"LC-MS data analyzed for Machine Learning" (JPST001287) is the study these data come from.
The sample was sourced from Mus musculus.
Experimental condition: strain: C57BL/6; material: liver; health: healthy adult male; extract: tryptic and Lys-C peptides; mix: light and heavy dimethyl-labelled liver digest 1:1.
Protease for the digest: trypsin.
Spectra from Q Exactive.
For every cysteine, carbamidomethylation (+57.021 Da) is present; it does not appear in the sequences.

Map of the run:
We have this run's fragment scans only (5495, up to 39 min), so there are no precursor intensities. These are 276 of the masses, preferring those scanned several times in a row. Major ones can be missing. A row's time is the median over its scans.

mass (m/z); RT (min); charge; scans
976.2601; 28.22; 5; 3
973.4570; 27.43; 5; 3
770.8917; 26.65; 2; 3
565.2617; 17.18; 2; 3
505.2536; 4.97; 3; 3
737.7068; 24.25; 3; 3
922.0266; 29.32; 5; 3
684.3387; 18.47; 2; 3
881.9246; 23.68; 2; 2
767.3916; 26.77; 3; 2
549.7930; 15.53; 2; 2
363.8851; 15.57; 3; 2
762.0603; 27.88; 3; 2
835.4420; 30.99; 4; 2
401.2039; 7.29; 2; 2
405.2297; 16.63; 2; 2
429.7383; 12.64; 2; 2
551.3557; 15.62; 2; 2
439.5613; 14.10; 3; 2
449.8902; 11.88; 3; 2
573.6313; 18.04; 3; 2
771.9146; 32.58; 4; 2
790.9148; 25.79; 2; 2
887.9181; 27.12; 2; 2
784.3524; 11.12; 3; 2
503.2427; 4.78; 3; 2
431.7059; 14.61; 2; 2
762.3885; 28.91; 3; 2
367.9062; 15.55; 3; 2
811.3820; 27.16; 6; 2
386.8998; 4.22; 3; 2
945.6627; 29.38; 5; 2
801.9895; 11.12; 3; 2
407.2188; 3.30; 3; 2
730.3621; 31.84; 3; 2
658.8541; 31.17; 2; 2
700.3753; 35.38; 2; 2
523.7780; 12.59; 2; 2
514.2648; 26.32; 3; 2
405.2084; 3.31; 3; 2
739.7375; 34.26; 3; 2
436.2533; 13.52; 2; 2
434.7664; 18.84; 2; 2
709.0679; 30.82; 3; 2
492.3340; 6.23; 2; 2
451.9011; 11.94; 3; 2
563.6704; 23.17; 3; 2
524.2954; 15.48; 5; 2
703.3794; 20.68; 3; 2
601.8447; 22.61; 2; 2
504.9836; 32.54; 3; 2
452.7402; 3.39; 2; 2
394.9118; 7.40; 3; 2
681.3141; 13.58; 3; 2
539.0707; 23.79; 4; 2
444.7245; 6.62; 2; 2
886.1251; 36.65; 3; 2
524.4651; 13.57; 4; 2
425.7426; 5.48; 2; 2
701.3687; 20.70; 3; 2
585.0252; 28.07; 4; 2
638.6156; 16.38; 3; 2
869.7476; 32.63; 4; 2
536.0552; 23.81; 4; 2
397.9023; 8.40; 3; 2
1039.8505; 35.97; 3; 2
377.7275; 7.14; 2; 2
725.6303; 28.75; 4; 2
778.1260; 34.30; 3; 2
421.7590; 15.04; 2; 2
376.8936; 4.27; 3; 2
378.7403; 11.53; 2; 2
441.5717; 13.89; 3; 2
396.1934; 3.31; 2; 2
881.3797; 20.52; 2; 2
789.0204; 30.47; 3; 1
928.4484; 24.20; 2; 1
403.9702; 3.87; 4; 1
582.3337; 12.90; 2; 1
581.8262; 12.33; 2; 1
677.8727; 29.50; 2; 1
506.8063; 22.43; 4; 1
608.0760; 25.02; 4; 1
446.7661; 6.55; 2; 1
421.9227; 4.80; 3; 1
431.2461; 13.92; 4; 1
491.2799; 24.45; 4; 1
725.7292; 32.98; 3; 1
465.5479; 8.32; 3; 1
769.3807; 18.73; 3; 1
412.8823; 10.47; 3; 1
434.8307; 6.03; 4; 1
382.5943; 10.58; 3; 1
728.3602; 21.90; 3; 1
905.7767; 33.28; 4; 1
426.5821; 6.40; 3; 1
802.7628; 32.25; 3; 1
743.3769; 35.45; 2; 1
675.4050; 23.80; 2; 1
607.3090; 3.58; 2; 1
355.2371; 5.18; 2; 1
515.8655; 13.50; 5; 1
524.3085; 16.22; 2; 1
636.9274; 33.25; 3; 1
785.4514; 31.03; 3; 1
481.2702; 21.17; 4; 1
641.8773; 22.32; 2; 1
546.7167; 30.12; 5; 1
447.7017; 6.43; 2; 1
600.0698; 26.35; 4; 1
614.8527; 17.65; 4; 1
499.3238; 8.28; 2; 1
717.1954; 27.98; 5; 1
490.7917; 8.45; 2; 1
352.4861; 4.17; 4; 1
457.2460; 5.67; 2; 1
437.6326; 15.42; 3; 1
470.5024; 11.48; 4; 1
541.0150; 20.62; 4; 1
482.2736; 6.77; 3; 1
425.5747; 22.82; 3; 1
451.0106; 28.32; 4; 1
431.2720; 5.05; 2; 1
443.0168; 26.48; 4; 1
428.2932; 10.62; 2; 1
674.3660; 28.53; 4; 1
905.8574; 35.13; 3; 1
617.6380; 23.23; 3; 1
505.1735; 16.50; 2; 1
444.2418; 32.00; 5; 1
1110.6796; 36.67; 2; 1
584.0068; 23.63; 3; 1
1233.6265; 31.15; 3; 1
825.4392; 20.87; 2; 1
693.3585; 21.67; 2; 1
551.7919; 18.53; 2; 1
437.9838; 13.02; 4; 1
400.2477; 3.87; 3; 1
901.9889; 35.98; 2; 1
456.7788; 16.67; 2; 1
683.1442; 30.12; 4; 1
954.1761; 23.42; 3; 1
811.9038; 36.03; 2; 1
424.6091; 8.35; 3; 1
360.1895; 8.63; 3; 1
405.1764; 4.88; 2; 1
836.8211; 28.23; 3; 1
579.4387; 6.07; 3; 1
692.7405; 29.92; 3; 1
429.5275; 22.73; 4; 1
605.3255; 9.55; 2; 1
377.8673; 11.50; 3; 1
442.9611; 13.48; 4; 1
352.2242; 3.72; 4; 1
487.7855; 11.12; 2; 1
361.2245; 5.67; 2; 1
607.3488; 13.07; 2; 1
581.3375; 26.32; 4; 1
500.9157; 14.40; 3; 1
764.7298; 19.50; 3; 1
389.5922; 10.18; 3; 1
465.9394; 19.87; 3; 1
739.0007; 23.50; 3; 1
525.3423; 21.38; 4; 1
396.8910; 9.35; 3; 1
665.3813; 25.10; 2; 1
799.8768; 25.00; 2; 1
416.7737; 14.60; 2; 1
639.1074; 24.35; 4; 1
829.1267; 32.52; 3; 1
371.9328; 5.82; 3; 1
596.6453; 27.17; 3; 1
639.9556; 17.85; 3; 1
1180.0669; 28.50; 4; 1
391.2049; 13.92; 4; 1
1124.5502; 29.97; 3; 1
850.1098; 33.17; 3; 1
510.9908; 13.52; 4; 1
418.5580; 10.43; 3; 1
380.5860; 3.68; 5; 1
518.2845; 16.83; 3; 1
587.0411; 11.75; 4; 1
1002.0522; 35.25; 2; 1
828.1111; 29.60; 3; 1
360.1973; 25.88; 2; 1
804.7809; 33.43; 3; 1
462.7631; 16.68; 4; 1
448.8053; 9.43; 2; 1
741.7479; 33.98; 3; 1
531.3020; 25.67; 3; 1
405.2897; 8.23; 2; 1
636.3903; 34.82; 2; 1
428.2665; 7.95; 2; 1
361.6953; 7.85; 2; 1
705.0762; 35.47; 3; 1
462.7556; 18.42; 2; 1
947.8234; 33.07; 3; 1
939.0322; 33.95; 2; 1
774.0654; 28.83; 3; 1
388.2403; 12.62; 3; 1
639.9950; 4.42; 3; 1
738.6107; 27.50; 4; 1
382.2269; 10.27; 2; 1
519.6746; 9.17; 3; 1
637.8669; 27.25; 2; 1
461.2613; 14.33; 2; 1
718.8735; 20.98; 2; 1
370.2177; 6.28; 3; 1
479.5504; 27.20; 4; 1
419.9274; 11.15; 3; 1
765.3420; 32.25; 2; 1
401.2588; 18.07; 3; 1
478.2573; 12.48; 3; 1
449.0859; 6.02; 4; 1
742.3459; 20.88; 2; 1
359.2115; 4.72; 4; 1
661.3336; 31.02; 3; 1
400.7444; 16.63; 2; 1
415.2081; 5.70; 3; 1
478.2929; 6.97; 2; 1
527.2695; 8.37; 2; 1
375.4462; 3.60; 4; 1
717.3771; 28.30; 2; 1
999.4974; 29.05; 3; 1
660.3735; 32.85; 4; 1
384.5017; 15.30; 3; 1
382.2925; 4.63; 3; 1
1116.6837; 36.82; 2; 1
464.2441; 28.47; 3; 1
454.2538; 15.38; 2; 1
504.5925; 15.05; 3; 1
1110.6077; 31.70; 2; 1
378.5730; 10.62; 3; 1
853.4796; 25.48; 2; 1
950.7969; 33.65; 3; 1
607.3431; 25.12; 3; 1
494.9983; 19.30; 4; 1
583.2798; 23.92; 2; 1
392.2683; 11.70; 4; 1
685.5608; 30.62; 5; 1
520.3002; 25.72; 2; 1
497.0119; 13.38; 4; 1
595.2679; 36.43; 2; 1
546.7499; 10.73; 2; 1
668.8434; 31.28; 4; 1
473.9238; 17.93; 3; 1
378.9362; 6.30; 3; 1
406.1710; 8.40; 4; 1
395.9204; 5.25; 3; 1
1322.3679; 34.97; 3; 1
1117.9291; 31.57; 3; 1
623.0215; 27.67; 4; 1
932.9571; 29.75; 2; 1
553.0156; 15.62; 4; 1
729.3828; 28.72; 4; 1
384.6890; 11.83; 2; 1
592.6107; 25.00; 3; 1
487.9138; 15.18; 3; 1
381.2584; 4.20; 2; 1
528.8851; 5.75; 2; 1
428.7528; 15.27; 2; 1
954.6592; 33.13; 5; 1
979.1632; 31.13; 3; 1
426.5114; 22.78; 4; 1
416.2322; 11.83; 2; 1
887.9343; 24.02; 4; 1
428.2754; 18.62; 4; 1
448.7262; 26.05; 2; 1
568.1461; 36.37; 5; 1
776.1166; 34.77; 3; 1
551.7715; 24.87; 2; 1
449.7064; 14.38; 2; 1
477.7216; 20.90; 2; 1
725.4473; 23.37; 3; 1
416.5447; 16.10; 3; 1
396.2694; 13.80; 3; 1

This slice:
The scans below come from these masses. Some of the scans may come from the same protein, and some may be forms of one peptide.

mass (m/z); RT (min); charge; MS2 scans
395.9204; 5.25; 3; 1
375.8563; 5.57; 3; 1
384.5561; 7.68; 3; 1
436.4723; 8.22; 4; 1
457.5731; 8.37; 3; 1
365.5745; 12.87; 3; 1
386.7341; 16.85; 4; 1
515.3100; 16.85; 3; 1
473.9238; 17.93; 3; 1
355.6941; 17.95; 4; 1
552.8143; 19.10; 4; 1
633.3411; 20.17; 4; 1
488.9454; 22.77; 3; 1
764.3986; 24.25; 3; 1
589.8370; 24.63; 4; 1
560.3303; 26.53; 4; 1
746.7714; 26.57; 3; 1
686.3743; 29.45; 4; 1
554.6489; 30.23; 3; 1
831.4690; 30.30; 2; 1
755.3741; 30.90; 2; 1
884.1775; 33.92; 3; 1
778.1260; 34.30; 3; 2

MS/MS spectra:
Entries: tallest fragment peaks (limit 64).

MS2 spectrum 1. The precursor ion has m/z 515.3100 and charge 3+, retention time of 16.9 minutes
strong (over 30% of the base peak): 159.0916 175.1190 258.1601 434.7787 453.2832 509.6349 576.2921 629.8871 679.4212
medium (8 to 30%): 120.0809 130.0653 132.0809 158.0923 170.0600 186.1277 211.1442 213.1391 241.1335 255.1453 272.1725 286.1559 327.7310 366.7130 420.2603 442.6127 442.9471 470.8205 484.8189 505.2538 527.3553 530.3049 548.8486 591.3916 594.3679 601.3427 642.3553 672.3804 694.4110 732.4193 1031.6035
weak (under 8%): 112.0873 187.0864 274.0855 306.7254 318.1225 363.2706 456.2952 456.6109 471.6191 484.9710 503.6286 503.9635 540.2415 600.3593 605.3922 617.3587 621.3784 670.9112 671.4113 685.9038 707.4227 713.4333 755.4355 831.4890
Assignment: WVAK[+28.0313]SLVK[+28.0313]AGLCR
Assignment confidence: strong
From: S-adenosylmethionine synthase isoform type-1 (Mat1a, Q91X83)
Peaks accounted for: 175.1190 (y1), 505.2538 (y4), 576.2921 (y5), 732.4193 (y6), 366.7130 (y6^2), 831.4890 (y7), 1031.6035 (y9), 594.3679 (y10^2), 629.8871 (y11^2), 420.2603 (y11^3), 679.4212 (y12^2), 453.2832 (y12^3), 286.1559 (b2), 713.4333 (b6), 484.8189 (b8^2), 548.8486 (b10^2), 605.3922 (b11^2), 158.0923 (y1-17), 318.1225 (y2-17), 621.3784 (y11-17^2), 670.9112 (y12-17^2), 258.1601 (a2), 509.6349 (precursor-17^3), 112.0873 (immonium R-17), 159.0916 (immonium W), 671.4113 (y12-17^2 M+1)

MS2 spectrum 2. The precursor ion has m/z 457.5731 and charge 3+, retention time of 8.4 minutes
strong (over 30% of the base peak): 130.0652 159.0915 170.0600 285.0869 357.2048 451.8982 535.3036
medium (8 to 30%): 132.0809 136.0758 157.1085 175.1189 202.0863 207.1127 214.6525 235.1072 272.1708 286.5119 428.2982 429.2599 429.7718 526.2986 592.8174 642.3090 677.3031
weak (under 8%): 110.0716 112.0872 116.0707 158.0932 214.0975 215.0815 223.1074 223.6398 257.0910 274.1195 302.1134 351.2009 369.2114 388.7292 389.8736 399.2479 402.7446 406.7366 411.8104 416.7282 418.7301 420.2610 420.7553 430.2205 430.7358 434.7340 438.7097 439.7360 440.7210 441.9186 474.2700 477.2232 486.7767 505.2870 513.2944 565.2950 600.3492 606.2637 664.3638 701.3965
Assignment: WDPDK[+28.0313]TGDK[+28.0313]PR
Assignment confidence: strong
From: Succinate dehydrogenase [ubiquinone] iron-sulfur subunit, mitochondrial (Sdhb, Q9CQA3)
Peaks accounted for: 175.1189 (y1), 272.1708 (y2), 428.2982 (y3), 214.6525 (y3^2), 600.3492 (y5), 701.3965 (y6), 351.2009 (y6^2), 429.2599 (y7^2), 486.7767 (y8^2), 535.3036 (y9^2), 357.2048 (y9^3), 592.8174 (y10^2), 302.1134 (b2), 157.1085 (y1-18), 158.0932 (y1-17), 526.2986 (y4-17), 420.2610 (y7-18^2), 420.7553 (y7-17^2), 274.1195 (a2), 451.8982 (precursor-17^3), 369.2114 (int. PDK[+28.0313]), 642.3090 (int. PDK[+28.0313]TGD), 112.0872 (immonium R-17), 159.0915 (immonium W)

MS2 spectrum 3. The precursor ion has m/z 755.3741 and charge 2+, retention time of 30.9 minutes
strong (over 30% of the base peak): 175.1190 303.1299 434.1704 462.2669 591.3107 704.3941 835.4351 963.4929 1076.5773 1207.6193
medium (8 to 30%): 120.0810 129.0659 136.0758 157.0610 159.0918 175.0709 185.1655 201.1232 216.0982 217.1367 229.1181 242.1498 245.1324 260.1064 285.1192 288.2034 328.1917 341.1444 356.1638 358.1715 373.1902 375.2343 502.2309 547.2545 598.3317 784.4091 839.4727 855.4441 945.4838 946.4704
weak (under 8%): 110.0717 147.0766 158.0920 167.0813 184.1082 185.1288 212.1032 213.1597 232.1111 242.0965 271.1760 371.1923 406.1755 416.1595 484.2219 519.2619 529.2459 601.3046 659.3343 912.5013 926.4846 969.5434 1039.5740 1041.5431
Assignment: SSQMLQMLESSLR
Assignment confidence: very strong
From: Glycine N-acyltransferase-like protein (Gm4952, Q5FW57)
Peaks accounted for: 175.1190 (y1), 288.2034 (y2), 375.2343 (y3), 462.2669 (y4), 591.3107 (y5), 704.3941 (y6), 835.4351 (y7), 963.4929 (y8), 1076.5773 (y9), 1207.6193 (y10), 175.0709 (b2), 303.1299 (b3), 434.1704 (b4), 547.2545 (b5), 158.0920 (y1-17), 271.1760 (y2-17), 945.4838 (y8-18), 946.4704 (y8-17), 659.3343 (y11-18^2), 157.0610 (b2-18), 285.1192 (b3-18), 416.1595 (b4-18), 529.2459 (b5-18), 147.0766 (a2), 406.1755 (a4), 519.2619 (a5), 201.1232 (int. SL), 216.0982 (int. SQ), 217.1367 (int. ML-28), 232.1111 (int. QM-28), 242.1498 (int. LQ), 245.1324 (int. ML), 260.1064 (int. QM), 373.1902 (int. QML), 502.2309 (int. QMLE)

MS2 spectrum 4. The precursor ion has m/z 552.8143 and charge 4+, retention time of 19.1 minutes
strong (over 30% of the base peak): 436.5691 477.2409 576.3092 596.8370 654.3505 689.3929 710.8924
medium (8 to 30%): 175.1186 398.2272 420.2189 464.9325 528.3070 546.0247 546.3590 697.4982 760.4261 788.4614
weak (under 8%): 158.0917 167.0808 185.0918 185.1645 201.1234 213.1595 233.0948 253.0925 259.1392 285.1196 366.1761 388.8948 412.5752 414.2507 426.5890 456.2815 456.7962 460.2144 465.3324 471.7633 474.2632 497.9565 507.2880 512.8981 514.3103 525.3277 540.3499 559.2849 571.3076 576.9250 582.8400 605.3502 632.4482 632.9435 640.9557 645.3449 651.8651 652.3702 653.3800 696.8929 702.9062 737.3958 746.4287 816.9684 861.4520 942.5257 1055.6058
Assignment: DAK[+28.0313]LDK[+28.0313]SQIHDIVLVGGSTR
Assignment confidence: strong
From: Heat shock cognate 71 kDa protein (Hspa8, P63017)
Peaks accounted for: 175.1186 (y1), 420.2189 (y4), 477.2409 (y5), 576.3092 (y6), 689.3929 (y7), 788.4614 (y8), 456.2815 (b4), 571.3076 (b5), 942.5257 (b8), 471.7633 (b8^2), 1055.6058 (b9), 528.3070 (b9^2), 596.8370 (b10^2), 398.2272 (b10^3), 654.3505 (b11^2), 436.5691 (b11^3), 710.8924 (b12^2), 474.2632 (b12^3), 760.4261 (b13^2), 507.2880 (b13^3), 816.9684 (b14^2), 158.0917 (y1-17), 259.1392 (y2-17), 460.2144 (y5-17), 559.2849 (y6-17), 645.3449 (b11-18^2), 185.1645 (int. IV-28), 213.1595 (int. IV), 253.0925 (int. HD), 366.1761 (int. IHD)

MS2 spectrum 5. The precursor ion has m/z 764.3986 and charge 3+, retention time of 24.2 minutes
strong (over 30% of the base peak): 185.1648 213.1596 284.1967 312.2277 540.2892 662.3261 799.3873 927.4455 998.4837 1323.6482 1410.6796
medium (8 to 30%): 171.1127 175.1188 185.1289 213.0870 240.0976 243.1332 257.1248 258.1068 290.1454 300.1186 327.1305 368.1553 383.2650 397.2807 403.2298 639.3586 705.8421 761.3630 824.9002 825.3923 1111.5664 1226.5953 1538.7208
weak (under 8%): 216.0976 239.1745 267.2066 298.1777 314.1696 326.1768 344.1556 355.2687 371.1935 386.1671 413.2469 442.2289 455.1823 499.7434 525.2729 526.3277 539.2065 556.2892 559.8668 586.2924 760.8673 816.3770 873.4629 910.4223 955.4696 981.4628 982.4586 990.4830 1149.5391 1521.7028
Assignment: VLVALEQQSPDIAQCVHLDR
Assignment confidence: very strong
From: S-adenosylmethionine synthase isoform type-1 (Mat1a, Q91X83)
Peaks accounted for: 175.1188 (y1), 290.1454 (y2), 403.2298 (y3), 540.2892 (y4), 639.3586 (y5), 799.3873 (y6), 927.4455 (y7), 998.4837 (y8), 499.7434 (y8^2), 1111.5664 (y9), 556.2892 (y9^2), 1226.5953 (y10), 1323.6482 (y11), 662.3261 (y11^2), 1410.6796 (y12), 705.8421 (y12^2), 990.4830 (y17^2), 213.1596 (b2), 312.2277 (b3), 383.2650 (b4), 910.4223 (y7-17), 981.4628 (y8-17), 1521.7028 (y13-17), 760.8673 (y13-18^2), 761.3630 (y13-17^2), 824.9002 (y14-18^2), 825.3923 (y14-17^2), 185.1648 (a2), 355.2687 (a4), 171.1127 (int. VA), 185.1289 (int. AL), 213.0870 (int. PD), 216.0976 (int. QS), 240.0976 (int. EQ-18), 243.1332 (int. LE), 257.1248 (int. QQ), 258.1068 (int. EQ), 284.1967 (int. LVA), 300.1186 (int. SPD), 314.1696 (int. ALE), 344.1556 (int. QQS), 368.1553 (int. EQQ-18), 371.1935 (int. LEQ), 386.1671 (int. EQQ), 397.2807 (int. LVAL), 442.2289 (int. ALEQ)

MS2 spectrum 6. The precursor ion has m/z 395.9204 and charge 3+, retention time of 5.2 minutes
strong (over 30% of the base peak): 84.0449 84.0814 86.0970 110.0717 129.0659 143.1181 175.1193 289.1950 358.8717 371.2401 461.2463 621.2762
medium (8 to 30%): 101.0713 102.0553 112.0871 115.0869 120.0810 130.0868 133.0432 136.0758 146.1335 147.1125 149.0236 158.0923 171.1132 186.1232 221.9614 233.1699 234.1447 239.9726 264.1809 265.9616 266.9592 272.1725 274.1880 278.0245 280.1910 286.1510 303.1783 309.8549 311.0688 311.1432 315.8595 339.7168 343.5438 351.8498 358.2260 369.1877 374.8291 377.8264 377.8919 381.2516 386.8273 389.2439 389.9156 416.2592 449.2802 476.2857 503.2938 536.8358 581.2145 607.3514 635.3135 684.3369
Assignment: LTK[+28.0313]HTK[+28.0313]FVR
Assignment confidence: strong
From: Large ribosomal subunit protein eL36 (Rpl36, P47964)
Peaks accounted for: 175.1193 (y1), 274.1880 (y2), 289.1950 (y4^2), 339.7168 (y5^2), 536.8358 (y8^2), 358.2260 (y8^3), 158.0923 (y1-17), 389.9156 (precursor-18^3), 86.0970 (immonium L/I), 110.0717 (immonium H), 112.0871 (immonium R-17), 120.0810 (immonium F)

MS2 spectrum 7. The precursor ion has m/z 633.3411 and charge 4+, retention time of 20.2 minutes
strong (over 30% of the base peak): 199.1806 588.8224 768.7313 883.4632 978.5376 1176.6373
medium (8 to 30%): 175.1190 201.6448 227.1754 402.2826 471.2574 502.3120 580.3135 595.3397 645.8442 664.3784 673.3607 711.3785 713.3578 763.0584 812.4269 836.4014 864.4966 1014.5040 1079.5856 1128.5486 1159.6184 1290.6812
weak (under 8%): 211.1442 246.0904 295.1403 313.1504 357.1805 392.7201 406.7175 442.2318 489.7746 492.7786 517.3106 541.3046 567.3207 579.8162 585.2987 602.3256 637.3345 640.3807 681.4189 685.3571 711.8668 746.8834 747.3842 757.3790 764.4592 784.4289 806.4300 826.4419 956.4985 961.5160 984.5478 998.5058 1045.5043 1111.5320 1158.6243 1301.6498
Assignment: LIGDAAK[+28.0313]NQVAMNPTNTVFDAK[+28.0313]R
Assignment confidence: moderate
From: Heat shock cognate 71 kDa protein (Hspa8, P63017), if the peptide is right
Peaks accounted for: 175.1190 (y1), 402.2826 (y3), 201.6448 (y3^2), 517.3106 (y4), 664.3784 (y5), 864.4966 (y7), 978.5376 (y8), 489.7746 (y8^2), 1079.5856 (y9), 1176.6373 (y10), 588.8224 (y10^2), 1290.6812 (y11), 645.8442 (y11^2), 746.8834 (y13^2), 711.3785 (y19^3), 768.7313 (y21^3), 806.4300 (y22^3), 227.1754 (b2), 961.5160 (y8-17), 1158.6243 (y10-18), 1159.6184 (y10-17), 579.8162 (y10-18^2), 580.3135 (y10-17^2), 637.3345 (y11-17^2), 199.1806 (a2), 246.0904 (int. MN), 295.1403 (int. NPT-18), 313.1504 (int. NPT), 747.3842 (y13^2 M+1)

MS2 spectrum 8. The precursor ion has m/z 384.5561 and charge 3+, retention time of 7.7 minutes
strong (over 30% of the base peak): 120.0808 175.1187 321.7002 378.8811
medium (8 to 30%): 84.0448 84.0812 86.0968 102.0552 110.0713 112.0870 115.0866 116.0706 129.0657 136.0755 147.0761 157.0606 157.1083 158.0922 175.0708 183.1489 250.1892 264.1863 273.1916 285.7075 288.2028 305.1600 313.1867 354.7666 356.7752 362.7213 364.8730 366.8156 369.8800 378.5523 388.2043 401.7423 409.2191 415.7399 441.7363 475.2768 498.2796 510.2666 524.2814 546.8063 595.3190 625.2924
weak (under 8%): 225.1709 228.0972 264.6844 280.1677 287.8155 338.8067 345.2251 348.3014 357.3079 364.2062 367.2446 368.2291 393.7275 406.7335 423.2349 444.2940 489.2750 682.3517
Assignment: RITK[+28.0313]DTSFR
Assignment confidence: strong
From: Cytochrome P450 2A12 (Cyp2a12, P56593)
Peaks accounted for: 175.1187 (y1), 409.2191 (y3), 510.2666 (y4), 625.2924 (y5), 441.7363 (y7^2), 498.2796 (y8^2), 264.1863 (b4^2), 321.7002 (b5^2), 415.7399 (b7^2), 489.2750 (b8^2), 157.1083 (y1-18), 158.0922 (y1-17), 305.1600 (y2-17), 313.1867 (b5-17^2), 406.7335 (b7-18^2), 378.5523 (precursor-18^3), 378.8811 (precursor-17^3), 86.0968 (immonium L/I), 112.0870 (immonium R-17), 120.0808 (immonium F)

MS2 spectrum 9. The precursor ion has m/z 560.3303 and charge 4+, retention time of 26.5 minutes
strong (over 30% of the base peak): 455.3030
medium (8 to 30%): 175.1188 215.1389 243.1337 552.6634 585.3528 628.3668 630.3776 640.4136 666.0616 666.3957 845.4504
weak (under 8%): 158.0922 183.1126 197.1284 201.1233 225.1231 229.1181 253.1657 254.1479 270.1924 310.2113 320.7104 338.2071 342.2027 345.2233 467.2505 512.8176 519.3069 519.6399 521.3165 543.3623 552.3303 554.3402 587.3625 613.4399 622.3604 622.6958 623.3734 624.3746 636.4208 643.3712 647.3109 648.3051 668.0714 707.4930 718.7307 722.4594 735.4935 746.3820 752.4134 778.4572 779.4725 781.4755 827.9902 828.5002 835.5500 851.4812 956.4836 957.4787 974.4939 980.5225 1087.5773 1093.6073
Assignment: ELLEVVNK[+28.0313]NFDLRPGVIVR
Assignment confidence: strong
From: S-adenosylmethionine synthase isoform type-1 (Mat1a, Q91X83)
Peaks accounted for: 175.1188 (y1), 543.3623 (y5), 640.4136 (y6), 320.7104 (y6^2), 455.3030 (y8^2), 512.8176 (y9^2), 643.3712 (y11^2), 778.4572 (y13^2), 519.3069 (y13^3), 827.9902 (y14^2), 552.3303 (y14^3), 585.3528 (y15^3), 628.3668 (y16^3), 666.0616 (y17^3), 243.1337 (b2), 158.0922 (y1-17), 225.1231 (b2-18), 338.2071 (b3-18), 467.2505 (b4-18), 215.1389 (a2), 201.1233 (int. EV-28), 229.1181 (int. EV), 254.1479 (int. PGV), 270.1924 (int. LR), 342.2027 (int. LEV), 519.6399 (y13^3 M+1), 552.6634 (y14^3 M+1), 666.3957 (y17^3 M+1)

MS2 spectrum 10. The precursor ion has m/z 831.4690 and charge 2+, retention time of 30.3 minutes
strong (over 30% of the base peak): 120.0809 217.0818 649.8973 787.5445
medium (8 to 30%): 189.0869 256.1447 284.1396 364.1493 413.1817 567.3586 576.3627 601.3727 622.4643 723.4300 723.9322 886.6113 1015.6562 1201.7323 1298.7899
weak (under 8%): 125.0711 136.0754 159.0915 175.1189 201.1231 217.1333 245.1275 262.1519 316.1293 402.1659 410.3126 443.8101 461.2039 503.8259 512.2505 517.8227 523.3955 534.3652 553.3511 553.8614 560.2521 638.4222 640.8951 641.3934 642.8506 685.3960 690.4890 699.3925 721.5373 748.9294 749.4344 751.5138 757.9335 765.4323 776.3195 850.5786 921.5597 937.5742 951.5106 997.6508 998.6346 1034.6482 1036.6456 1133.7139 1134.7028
Assignment: SEFPWEVPK[+28.0313]K[+28.0313]LVF
Assignment confidence: strong
From: S-adenosylmethionine synthase isoform type-1 (Mat1a, Q91X83)
Peaks accounted for: 534.3652 (y4), 690.4890 (y5), 787.5445 (y6), 886.6113 (y7), 443.8101 (y7^2), 1015.6562 (y8), 1201.7323 (y9), 601.3727 (y9^2), 1298.7899 (y10), 649.8973 (y10^2), 723.4300 (y11^2), 217.0818 (b2), 364.1493 (b3), 461.2039 (b4), 776.3195 (b6), 642.8506 (b10^2), 699.3925 (b11^2), 748.9294 (b12^2), 997.6508 (y8-18), 998.6346 (y8-17), 640.8951 (y10-18^2), 189.0869 (a2), 217.1333 (int. FP-28), 245.1275 (int. FP), 256.1447 (int. PW-28), 284.1396 (int. PW), 316.1293 (int. WE), 410.3126 (int. PK[+28.0313]K[+28.0313]), 413.1817 (int. PWE), 512.2505 (int. PWEV), 523.3955 (int. PK[+28.0313]K[+28.0313]L), 560.2521 (int. EFPW), 622.4643 (int. PK[+28.0313]K[+28.0313]LV), 765.4323 (int. PWEVPK[+28.0313]), 120.0809 (immonium F), 159.0915 (immonium W), 641.3934 (y10-18^2 M+1), 723.9322 (y11^2 M+1), 749.4344 (b12^2 M+1)

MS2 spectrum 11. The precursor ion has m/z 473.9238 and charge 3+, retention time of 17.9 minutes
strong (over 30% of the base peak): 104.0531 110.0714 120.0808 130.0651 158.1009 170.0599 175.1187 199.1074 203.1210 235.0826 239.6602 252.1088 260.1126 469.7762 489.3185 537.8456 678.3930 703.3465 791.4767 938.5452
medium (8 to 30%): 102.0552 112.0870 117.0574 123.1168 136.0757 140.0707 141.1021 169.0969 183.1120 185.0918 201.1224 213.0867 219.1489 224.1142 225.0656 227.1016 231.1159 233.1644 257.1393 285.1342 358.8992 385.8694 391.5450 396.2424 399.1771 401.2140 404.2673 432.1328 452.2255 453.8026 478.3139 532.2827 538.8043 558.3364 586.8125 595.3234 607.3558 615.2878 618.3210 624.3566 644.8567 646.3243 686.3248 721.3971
Assignment: MVNHFIAEFK[+28.0313]R
Assignment confidence: strong
From: Heat shock cognate 71 kDa protein (Hspa8, P63017)
Peaks accounted for: 175.1187 (y1), 478.3139 (y3), 239.6602 (y3^2), 607.3558 (y4), 678.3930 (y5), 791.4767 (y6), 396.2424 (y6^2), 938.5452 (y7), 469.7762 (y7^2), 595.3234 (y9^2), 644.8567 (y10^2), 231.1159 (b2), 586.8125 (y9-17^2), 203.1210 (a2), 399.1771 (int. NHF), 102.0552 (immonium E), 104.0531 (immonium M), 110.0714 (immonium H), 112.0870 (immonium R-17), 120.0808 (immonium F)

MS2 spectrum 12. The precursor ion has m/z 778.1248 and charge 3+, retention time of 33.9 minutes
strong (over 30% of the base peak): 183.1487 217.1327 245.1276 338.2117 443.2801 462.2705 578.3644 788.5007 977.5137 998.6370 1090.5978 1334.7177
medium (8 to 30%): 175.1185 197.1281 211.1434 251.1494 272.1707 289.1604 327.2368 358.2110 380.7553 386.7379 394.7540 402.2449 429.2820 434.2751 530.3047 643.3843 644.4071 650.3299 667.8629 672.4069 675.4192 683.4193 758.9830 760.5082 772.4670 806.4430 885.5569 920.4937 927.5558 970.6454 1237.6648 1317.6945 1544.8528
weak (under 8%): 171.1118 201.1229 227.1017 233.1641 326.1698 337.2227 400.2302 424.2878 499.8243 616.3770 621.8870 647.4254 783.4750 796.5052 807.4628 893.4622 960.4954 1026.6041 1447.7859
Assignment: GK[+28.0313]LPPGPIPLPFIGNYLQLNR
Assignment confidence: strong
From: Cytochrome P450 2A12 (Cyp2a12, P56593)
Peaks accounted for: 175.1185 (y1), 289.1604 (y2), 402.2449 (y3), 530.3047 (y4), 643.3843 (y5), 806.4430 (y6), 920.4937 (y7), 977.5137 (y8), 1090.5978 (y9), 1237.6648 (y10), 1334.7177 (y11), 667.8629 (y11^2), 1544.8528 (y13), 327.2368 (b3), 424.2878 (b4), 578.3644 (b6), 675.4192 (b7), 338.2117 (b7^2), 788.5007 (b8), 394.7540 (b8^2), 885.5569 (b9), 443.2801 (b9^2), 998.6370 (b10), 499.8243 (b10^2), 621.8870 (b12^2), 960.4954 (y8-17), 1317.6945 (y11-17), 197.1281 (b2-17), 434.2751 (b9-18^2), 647.4254 (a7), 760.5082 (a8), 970.6454 (a10), 171.1118 (int. IG), 183.1487 (int. LP-28), 211.1434 (int. LP), 217.1327 (int. PF-28), 245.1276 (int. PF), 358.2110 (int. LPF), 462.2705 (int. PPGPI)

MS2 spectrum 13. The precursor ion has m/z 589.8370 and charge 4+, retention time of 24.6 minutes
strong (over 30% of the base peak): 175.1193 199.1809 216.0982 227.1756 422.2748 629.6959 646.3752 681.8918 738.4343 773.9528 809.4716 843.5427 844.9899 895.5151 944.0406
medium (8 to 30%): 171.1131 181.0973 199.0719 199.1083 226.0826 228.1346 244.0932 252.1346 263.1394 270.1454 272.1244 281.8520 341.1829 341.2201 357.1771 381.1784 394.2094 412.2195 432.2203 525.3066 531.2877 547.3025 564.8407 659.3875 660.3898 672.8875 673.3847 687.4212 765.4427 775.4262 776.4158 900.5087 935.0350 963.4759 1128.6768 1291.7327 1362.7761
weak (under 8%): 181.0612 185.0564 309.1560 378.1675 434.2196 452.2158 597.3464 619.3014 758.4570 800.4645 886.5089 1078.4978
Assignment: IINEPTAAAIAYGLDK[+28.0313]K[+28.0313]VGAER
Assignment confidence: strong
From: Heat shock cognate 71 kDa protein (Hspa8, P63017)
Peaks accounted for: 175.1193 (y1), 432.2203 (y4), 531.2877 (y5), 687.4212 (y6), 843.5427 (y7), 422.2748 (y7^2), 281.8520 (y7^3), 1128.6768 (y10), 564.8407 (y10^2), 1291.7327 (y11), 646.3752 (y11^2), 1362.7761 (y12), 681.8918 (y12^2), 738.4343 (y13^2), 773.9528 (y14^2), 809.4716 (y15^2), 844.9899 (y16^2), 895.5151 (y17^2), 597.3464 (y17^3), 944.0406 (y18^2), 629.6959 (y18^3), 227.1756 (b2), 341.2201 (b3), 672.8875 (y12-18^2), 673.3847 (y12-17^2), 765.4427 (y14-17^2), 800.4645 (y15-18^2), 886.5089 (y17-18^2), 935.0350 (y18-18^2), 199.1809 (a2), 171.1131 (int. GL), 181.0973 (int. PT-18), 199.1083 (int. PT), 216.0982 (int. NE-28), 226.0826 (int. NE-18), 228.1346 (int. IN), 244.0932 (int. NE), 252.1346 (int. PTA-18), 270.1454 (int. PTA), 341.1829 (int. PTAA), 357.1771 (int. INE), 412.2195 (int. PTAAA), 525.3066 (int. PTAAAI)

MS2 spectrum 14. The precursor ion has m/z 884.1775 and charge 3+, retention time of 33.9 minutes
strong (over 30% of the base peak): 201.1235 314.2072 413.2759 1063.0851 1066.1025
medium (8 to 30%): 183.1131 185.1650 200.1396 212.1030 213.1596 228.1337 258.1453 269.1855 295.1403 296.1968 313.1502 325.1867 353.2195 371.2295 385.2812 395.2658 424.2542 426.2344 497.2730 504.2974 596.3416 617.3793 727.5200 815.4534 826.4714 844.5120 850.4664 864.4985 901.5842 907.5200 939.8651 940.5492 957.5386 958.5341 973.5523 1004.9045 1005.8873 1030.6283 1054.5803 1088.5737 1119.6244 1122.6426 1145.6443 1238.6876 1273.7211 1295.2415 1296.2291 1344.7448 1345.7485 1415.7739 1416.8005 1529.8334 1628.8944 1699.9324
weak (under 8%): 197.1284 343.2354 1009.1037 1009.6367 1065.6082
Assignment: SLLVIPNTLAVNAAQDSTDLVAK[+28.0313]LR
Assignment confidence: strong
From: T-complex protein 1 subunit alpha (Tcp1, P11983)
Peaks accounted for: 727.5200 (y6), 1030.6283 (y9), 1145.6443 (y10), 1273.7211 (y11), 1344.7448 (y12), 1415.7739 (y13), 1529.8334 (y14), 1628.8944 (y15), 1699.9324 (y16), 850.4664 (y16^2), 957.5386 (y18^2), 1063.0851 (y20^2), 1119.6244 (y21^2), 201.1235 (b2), 314.2072 (b3), 413.2759 (b4), 1238.6876 (b24^2), 1054.5803 (y20-17^2), 183.1131 (b2-18), 296.1968 (b3-18), 395.2658 (b4-18), 385.2812 (a4), 185.1650 (int. LV-28), 212.1030 (int. PN), 213.1596 (int. LV), 295.1403 (int. PNT-18), 313.1502 (int. PNT), 325.1867 (int. IPN), 424.2542 (int. VIPN), 426.2344 (int. IPNT), 497.2730 (int. PNTLA), 596.3416 (int. PNTLAV), 1345.7485 (y12 M+1)

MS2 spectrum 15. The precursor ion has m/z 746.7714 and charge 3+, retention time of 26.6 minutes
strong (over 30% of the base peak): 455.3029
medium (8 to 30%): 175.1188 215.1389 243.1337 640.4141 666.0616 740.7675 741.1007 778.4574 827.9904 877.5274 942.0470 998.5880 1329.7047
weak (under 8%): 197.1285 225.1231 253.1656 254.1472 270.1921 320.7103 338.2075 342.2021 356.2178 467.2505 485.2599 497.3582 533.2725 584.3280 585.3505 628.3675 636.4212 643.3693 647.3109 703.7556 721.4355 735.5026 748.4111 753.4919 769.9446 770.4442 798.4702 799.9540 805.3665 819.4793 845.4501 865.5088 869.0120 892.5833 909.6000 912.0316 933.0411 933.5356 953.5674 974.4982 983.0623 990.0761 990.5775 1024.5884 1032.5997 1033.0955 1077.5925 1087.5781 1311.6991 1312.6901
Same neutral mass as scan 9, at another charge and at about the same time. Recurring here: that scan's y6, y6^2, y8^2, y11^2, y13^2, y14^2, y16^3 and y17^3.
Assignment: ELLEVVNK[+28.0313]NFDLRPGVIVR
Assignment confidence: strong
From: S-adenosylmethionine synthase isoform type-1 (Mat1a, Q91X83)
Peaks accounted for: 175.1188 (y1), 640.4141 (y6), 320.7103 (y6^2), 909.6000 (y8), 455.3029 (y8^2), 643.3693 (y11^2), 721.4355 (y12^2), 778.4574 (y13^2), 827.9904 (y14^2), 877.5274 (y15^2), 942.0470 (y16^2), 628.3675 (y16^3), 998.5880 (y17^2), 666.0616 (y17^3), 703.7556 (y18^3), 243.1337 (b2), 356.2178 (b3), 485.2599 (b4), 584.3280 (b5), 953.5674 (b8), 1329.7047 (b11), 799.9540 (b13^2), 983.0623 (b17^2), 1032.5997 (b18^2), 769.9446 (y13-17^2), 819.4793 (y14-17^2), 869.0120 (y15-17^2), 933.0411 (y16-18^2), 933.5356 (y16-17^2), 990.0761 (y17-17^2), 225.1231 (b2-18), 338.2075 (b3-18), 467.2505 (b4-18), 1311.6991 (b11-18), 1312.6901 (b11-17), 215.1389 (a2), 740.7675 (precursor-18^3), 741.1007 (precursor-17^3), 270.1921 (int. LR), 342.2021 (int. LEV), 533.2725 (int. K[+28.0313]NFD), 770.4442 (y13-17^2 M+1), 990.5775 (y17-17^2 M+1), 1033.0955 (b18^2 M+1)

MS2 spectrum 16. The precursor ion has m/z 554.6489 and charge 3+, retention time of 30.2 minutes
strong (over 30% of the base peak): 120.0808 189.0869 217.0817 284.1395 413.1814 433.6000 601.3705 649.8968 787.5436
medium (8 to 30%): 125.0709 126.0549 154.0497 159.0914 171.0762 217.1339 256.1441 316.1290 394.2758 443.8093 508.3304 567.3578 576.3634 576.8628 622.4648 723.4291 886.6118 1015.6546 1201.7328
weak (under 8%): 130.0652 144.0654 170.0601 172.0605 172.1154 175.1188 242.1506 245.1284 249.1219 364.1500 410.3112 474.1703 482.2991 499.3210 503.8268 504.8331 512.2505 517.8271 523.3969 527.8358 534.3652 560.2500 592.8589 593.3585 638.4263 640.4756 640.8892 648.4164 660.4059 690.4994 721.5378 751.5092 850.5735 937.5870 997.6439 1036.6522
The same neutral mass as scan 10, at another charge and at about the same time. Shared peaks include that scan's y6, y7, y7^2, y8, y9, y9^2, y10^2 and y11^2.
Assignment: SEFPWEVPK[+28.0313]K[+28.0313]LVF
Assignment confidence: strong
From: S-adenosylmethionine synthase isoform type-1 (Mat1a, Q91X83)
Peaks accounted for: 534.3652 (y4), 787.5436 (y6), 394.2758 (y6^2), 886.6118 (y7), 443.8093 (y7^2), 1015.6546 (y8), 508.3304 (y8^2), 1201.7328 (y9), 601.3705 (y9^2), 649.8968 (y10^2), 433.6000 (y10^3), 723.4291 (y11^2), 217.0817 (b2), 364.1500 (b3), 997.6439 (y8-18), 499.3210 (y8-18^2), 592.8589 (y9-17^2), 640.8892 (y10-18^2), 189.0869 (a2), 217.1339 (int. FP-28), 245.1284 (int. FP), 256.1441 (int. PW-28), 284.1395 (int. PW), 316.1290 (int. WE), 410.3112 (int. PK[+28.0313]K[+28.0313]), 413.1814 (int. PWE), 482.2991 (int. EVPK[+28.0313]), 512.2505 (int. PWEV), 523.3969 (int. PK[+28.0313]K[+28.0313]L), 560.2500 (int. EFPW), 622.4648 (int. PK[+28.0313]K[+28.0313]LV), 120.0808 (immonium F), 159.0914 (immonium W), 593.3585 (y9-17^2 M+1)

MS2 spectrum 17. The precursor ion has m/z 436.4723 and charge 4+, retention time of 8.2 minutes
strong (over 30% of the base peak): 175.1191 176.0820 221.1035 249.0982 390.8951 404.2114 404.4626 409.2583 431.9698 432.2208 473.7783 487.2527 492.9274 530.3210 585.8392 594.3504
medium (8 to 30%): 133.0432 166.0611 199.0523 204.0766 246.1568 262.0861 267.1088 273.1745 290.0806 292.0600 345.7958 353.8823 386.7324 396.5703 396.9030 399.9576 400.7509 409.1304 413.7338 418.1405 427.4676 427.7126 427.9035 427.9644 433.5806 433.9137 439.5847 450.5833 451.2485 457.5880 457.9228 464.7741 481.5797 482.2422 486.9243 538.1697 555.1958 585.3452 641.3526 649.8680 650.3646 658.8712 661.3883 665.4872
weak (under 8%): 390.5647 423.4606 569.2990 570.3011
Assignment: EHCEQLEK[+28.0313]CVK[+28.0313]AR
Assignment confidence: strong
From: Cytochrome b-c1 complex subunit 6, mitochondrial (Uqcrh, P99028)
Peaks accounted for: 175.1191 (y1), 246.1568 (y2), 661.3883 (y5), 409.2583 (y6^2), 273.1745 (y6^3), 473.7783 (y7^2), 530.3210 (y8^2), 353.8823 (y8^3), 594.3504 (y9^2), 396.5703 (y9^3), 658.8712 (y10^2), 439.5847 (y10^3), 492.9274 (y11^3), 404.2114 (y12^4), 267.1088 (b2), 464.7741 (y7-18^2), 585.3452 (y9-18^2), 585.8392 (y9-17^2), 649.8680 (y10-18^2), 650.3646 (y10-17^2), 249.0982 (b2-18), 409.1304 (b3-18), 538.1697 (b4-18), 431.9698 (precursor-18^4), 432.2208 (precursor-17^4), 262.0861 (int. CE-28), 290.0806 (int. CE), 418.1405 (int. CEQ), 555.1958 (int. HCEQ), 133.0432 (immonium C(cam)), 396.9030 (y9^3 M+1), 404.4626 (y12^4 M+1)

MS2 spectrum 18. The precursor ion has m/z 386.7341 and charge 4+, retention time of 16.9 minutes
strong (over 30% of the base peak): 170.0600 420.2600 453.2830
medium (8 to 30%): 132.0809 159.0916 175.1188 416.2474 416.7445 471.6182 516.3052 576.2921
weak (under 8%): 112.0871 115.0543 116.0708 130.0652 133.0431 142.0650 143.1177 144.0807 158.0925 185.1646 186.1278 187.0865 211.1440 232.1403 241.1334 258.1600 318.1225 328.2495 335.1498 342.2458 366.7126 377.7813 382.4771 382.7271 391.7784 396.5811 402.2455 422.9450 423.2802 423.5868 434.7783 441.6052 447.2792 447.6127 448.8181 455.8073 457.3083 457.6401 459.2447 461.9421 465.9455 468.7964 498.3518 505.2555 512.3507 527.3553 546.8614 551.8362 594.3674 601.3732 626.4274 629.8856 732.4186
Same neutral mass as scan 1, at another charge and at about the same time. Shared peaks include scan 1's y4, y5, y6, y6^2, y10^2, y11^2, y11^3 and y12^3.
Assignment: WVAK[+28.0313]SLVK[+28.0313]AGLCR
Assignment confidence: strong
From: S-adenosylmethionine synthase isoform type-1 (Mat1a, Q91X83)
Peaks accounted for: 175.1188 (y1), 335.1498 (y2), 505.2555 (y4), 576.2921 (y5), 732.4186 (y6), 366.7126 (y6^2), 416.2474 (y7^2), 516.3052 (y9^2), 594.3674 (y10^2), 396.5811 (y10^3), 629.8856 (y11^2), 420.2600 (y11^3), 453.2830 (y12^3), 158.0925 (y1-17), 318.1225 (y2-17), 258.1600 (a2), 382.4771 (precursor-17^4), 112.0871 (immonium R-17), 133.0431 (immonium C(cam)), 159.0916 (immonium W), 382.7271 (precursor-17^4 M+1)

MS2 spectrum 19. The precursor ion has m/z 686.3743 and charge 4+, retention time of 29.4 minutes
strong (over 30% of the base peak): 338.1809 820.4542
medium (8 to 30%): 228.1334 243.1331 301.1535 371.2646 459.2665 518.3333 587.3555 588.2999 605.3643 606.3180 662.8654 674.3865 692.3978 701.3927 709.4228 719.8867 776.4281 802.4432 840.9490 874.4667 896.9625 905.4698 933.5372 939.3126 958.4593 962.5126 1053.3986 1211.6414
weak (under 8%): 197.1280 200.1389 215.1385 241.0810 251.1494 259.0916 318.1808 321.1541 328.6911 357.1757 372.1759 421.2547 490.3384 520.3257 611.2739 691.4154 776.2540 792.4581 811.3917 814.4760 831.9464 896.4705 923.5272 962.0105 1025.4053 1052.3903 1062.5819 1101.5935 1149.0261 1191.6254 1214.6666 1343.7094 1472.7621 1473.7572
Assignment: K[+28.0313]TLFSSQIEELNLPK[+28.0313]FSIASDYR
Assignment confidence: strong
From: Serine (or cysteine) peptidase inhibitor, clade A, member 3K (Serpina3k, A0A0R4J0I1)
Peaks accounted for: 338.1809 (y2), 611.2739 (y5), 811.3917 (y7), 958.4593 (y8), 1211.6414 (y10), 606.3180 (y10^2), 662.8654 (y11^2), 719.8867 (y12^2), 776.4281 (y13^2), 840.9490 (y14^2), 905.4698 (y15^2), 962.0105 (y16^2), 371.2646 (b3), 518.3333 (b4), 605.3643 (b5), 692.3978 (b6), 820.4542 (b7), 933.5372 (b8), 1062.5819 (b9), 1191.6254 (b10), 321.1541 (y2-17), 831.9464 (y14-18^2), 896.4705 (y15-18^2), 896.9625 (y15-17^2), 587.3555 (b5-18), 674.3865 (b6-18), 490.3384 (a4), 792.4581 (a7), 197.1280 (int. TL-18), 200.1389 (int. LN-28), 215.1385 (int. TL), 228.1334 (int. LN), 241.0810 (int. EE-18), 243.1331 (int. IE), 259.0916 (int. EE), 357.1757 (int. ELN), 372.1759 (int. IEE), 962.5126 (y16^2 M+1)

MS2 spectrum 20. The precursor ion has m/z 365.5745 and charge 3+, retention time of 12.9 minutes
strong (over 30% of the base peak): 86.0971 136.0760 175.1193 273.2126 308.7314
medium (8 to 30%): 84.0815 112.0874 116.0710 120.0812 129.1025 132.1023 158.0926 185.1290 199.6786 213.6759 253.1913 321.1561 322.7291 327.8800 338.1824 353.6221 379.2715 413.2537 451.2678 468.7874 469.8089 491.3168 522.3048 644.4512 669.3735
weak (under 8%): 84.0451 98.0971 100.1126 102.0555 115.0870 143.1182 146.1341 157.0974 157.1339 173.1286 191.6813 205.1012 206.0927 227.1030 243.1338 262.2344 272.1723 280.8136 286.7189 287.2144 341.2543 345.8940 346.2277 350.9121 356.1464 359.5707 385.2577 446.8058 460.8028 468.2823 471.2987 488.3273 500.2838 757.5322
Assignment: IK[+28.0313]K[+28.0313]FAIYR
Assignment confidence: strong
From: Succinate dehydrogenase [ubiquinone] iron-sulfur subunit, mitochondrial (Sdhb, Q9CQA3)
Peaks accounted for: 175.1193 (y1), 338.1824 (y2), 451.2678 (y3), 522.3048 (y4), 669.3735 (y5), 413.2537 (y6^2), 491.3168 (y7^2), 327.8800 (y7^3), 213.6759 (b3^2), 644.4512 (b5), 322.7291 (b5^2), 757.5322 (b6), 379.2715 (b6^2), 460.8028 (b7^2), 158.0926 (y1-17), 321.1561 (y2-17), 253.1913 (b2-17), 359.5707 (precursor-18^3), 157.1339 (int. AI-28), 185.1290 (int. AI), 488.3273 (int. K[+28.0313]FAI), 86.0971 (immonium L/I), 112.0874 (immonium R-17), 120.0812 (immonium F), 136.0760 (immonium Y)

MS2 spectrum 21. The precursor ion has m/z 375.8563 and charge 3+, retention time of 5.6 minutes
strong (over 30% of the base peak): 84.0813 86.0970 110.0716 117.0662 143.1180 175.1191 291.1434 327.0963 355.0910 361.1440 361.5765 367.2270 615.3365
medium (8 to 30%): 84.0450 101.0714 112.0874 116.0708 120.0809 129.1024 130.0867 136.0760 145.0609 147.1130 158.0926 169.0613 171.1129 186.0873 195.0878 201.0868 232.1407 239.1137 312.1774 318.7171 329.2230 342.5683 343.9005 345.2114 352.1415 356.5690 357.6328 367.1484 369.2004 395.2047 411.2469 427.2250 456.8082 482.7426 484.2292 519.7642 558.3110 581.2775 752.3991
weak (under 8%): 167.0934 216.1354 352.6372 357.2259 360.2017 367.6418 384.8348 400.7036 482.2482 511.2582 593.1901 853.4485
Assignment: SGQTHGFVHR
Assignment confidence: very strong
From: Carboxymethylenebutenolidase homolog (Cmbl, Q8R1G2)
Peaks accounted for: 175.1191 (y1), 312.1774 (y2), 411.2469 (y3), 558.3110 (y4), 615.3365 (y5), 752.3991 (y6), 853.4485 (y7), 427.2250 (y7^2), 519.7642 (y9^2), 145.0609 (b2), 158.0926 (y1-17), 482.2482 (y8-18^2), 482.7426 (y8-17^2), 511.2582 (y9-17^2), 117.0662 (a2), 84.0450 (immonium Q-17), 101.0714 (immonium Q), 110.0716 (immonium H), 112.0874 (immonium R-17), 120.0809 (immonium F)

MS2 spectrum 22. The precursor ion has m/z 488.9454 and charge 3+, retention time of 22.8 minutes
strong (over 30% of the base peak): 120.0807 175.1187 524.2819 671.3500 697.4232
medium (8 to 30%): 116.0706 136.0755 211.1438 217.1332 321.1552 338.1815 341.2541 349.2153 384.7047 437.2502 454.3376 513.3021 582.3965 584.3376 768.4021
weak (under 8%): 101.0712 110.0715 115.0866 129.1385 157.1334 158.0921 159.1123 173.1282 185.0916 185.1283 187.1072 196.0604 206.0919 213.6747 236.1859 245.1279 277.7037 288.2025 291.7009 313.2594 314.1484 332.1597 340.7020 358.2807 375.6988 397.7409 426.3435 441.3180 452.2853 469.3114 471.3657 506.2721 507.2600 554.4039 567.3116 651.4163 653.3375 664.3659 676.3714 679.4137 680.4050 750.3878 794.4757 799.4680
Assignment: LAK[+28.0313]LQDPFSVYR
Assignment confidence: strong
From: Succinate dehydrogenase [ubiquinone] iron-sulfur subunit, mitochondrial (Sdhb, Q9CQA3)
Peaks accounted for: 175.1187 (y1), 338.1815 (y2), 437.2502 (y3), 524.2819 (y4), 671.3500 (y5), 768.4021 (y6), 384.7047 (y6^2), 676.3714 (y11^2), 185.1283 (b2), 341.2541 (b3), 454.3376 (b4), 582.3965 (b5), 291.7009 (b5^2), 697.4232 (b6), 349.2153 (b6^2), 794.4757 (b7), 397.7409 (b7^2), 158.0921 (y1-17), 321.1552 (y2-17), 506.2721 (y4-18), 507.2600 (y4-17), 653.3375 (y5-18), 750.3878 (y6-18), 375.6988 (y6-18^2), 679.4137 (b6-18), 340.7020 (b6-17^2), 157.1334 (a2), 313.2594 (a3), 426.3435 (a4), 554.4039 (a5), 159.1123 (int. SV-28), 187.1072 (int. SV), 217.1332 (int. PF-28), 245.1279 (int. PF), 314.1484 (int. PFS-18), 332.1597 (int. PFS), 469.3114 (int. AK[+28.0313]LQ), 513.3021 (int. K[+28.0313]LQD), 101.0712 (immonium Q), 120.0807 (immonium F), 136.0755 (immonium Y)

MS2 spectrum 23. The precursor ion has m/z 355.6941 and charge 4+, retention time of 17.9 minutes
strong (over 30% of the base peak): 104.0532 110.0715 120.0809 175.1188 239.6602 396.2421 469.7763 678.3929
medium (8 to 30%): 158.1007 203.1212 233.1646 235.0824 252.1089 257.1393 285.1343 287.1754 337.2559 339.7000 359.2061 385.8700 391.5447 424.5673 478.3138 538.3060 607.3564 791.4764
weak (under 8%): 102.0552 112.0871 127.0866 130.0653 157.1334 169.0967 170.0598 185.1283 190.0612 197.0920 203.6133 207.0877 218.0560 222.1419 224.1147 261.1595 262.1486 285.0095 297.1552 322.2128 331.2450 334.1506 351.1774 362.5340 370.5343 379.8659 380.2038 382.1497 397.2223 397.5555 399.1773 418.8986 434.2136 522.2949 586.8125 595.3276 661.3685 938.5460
Same neutral mass as scan 11, in a different charge state and at about the same time. Shared peaks include that scan's y3^2, y4, y5, y6, y6^2, y7, y7^2 and y9^2.
Assignment: MVNHFIAEFK[+28.0313]R
Assignment confidence: strong
From: Heat shock cognate 71 kDa protein (Hspa8, P63017)
Peaks accounted for: 175.1188 (y1), 331.2450 (y2), 478.3138 (y3), 239.6602 (y3^2), 607.3564 (y4), 203.1212 (y4^3), 678.3929 (y5), 339.7000 (y5^2), 791.4764 (y6), 396.2421 (y6^2), 938.5460 (y7), 469.7763 (y7^2), 538.3060 (y8^2), 359.2061 (y8^3), 595.3276 (y9^2), 397.2223 (y9^3), 661.3685 (y5-17), 586.8125 (y9-17^2), 157.1334 (int. IA-28), 185.1283 (int. IA), 224.1147 (int. NH-28), 233.1646 (int. FI-28), 252.1089 (int. NH), 257.1393 (int. HF-28), 261.1595 (int. FI), 285.1343 (int. HF), 351.1774 (int. VNH), 399.1773 (int. NHF), 102.0552 (immonium E), 104.0532 (immonium M), 110.0715 (immonium H), 112.0871 (immonium R-17), 120.0809 (immonium F), 397.5555 (y9^3 M+1)

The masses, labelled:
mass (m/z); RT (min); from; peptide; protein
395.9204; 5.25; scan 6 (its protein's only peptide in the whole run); LTK[+28.0313]HTK[+28.0313]FVR; Rpl36 (rests on one peptide)
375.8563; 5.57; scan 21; SGQTHGFVHR; Cmbl
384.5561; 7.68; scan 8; RITK[+28.0313]DTSFR; Cyp2a12
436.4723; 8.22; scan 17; EHCEQLEK[+28.0313]CVK[+28.0313]AR; Uqcrh
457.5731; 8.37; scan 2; WDPDK[+28.0313]TGDK[+28.0313]PR; Sdhb
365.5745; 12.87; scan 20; IK[+28.0313]K[+28.0313]FAIYR; Sdhb
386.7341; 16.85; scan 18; WVAK[+28.0313]SLVK[+28.0313]AGLCR; Mat1a
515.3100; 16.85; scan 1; WVAK[+28.0313]SLVK[+28.0313]AGLCR; Mat1a
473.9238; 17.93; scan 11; MVNHFIAEFK[+28.0313]R; Hspa8
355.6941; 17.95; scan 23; MVNHFIAEFK[+28.0313]R; Hspa8
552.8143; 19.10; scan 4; DAK[+28.0313]LDK[+28.0313]SQIHDIVLVGGSTR; Hspa8
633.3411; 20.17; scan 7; LIGDAAK[+28.0313]NQVAMNPTNTVFDAK[+28.0313]R (uncertain); Hspa8, if the peptide is right
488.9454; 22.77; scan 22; LAK[+28.0313]LQDPFSVYR; Sdhb
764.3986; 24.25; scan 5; VLVALEQQSPDIAQCVHLDR; Mat1a
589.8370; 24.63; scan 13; IINEPTAAAIAYGLDK[+28.0313]K[+28.0313]VGAER; Hspa8
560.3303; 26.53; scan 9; ELLEVVNK[+28.0313]NFDLRPGVIVR; Mat1a
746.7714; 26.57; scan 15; ELLEVVNK[+28.0313]NFDLRPGVIVR; Mat1a
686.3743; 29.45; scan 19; K[+28.0313]TLFSSQIEELNLPK[+28.0313]FSIASDYR; Serpina3k
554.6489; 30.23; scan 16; SEFPWEVPK[+28.0313]K[+28.0313]LVF; Mat1a
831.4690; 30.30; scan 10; SEFPWEVPK[+28.0313]K[+28.0313]LVF; Mat1a
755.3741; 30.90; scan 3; SSQMLQMLESSLR; Gm4952
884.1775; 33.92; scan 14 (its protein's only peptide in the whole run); SLLVIPNTLAVNAAQDSTDLVAK[+28.0313]LR; Tcp1 (rests on one peptide)
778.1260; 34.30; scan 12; GK[+28.0313]LPPGPIPLPFIGNYLQLNR; Cyp2a12

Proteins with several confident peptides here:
- Scans 1, 5, 9, 10, 15, 16 and 18: 4 peptides of S-adenosylmethionine synthase isoform type-1 (Mat1a, Q91X83). These scans cover residues 107-126, 301-313, 345-363 and 384-396 of its 396 residues.
- Scans 2, 20 and 22: 3 peptides of Succinate dehydrogenase [ubiquinone] iron-sulfur subunit, mitochondrial (Sdhb, Q9CQA3). These scans cover residues 41-59 and 233-244 of its 282 residues.
- Scans 4, 11, 13 and 23: 3 peptides of Heat shock cognate 71 kDa protein (Hspa8, P63017). These scans cover residues 172-193, 237-247 and 323-342 of its 646 residues. Scan 7 may belong here too.
- Scans 8 and 12: 2 peptides of Cytochrome P450 2A12 (Cyp2a12, P56593). These scans cover residues 30-50 and 371-379 of its 492 residues.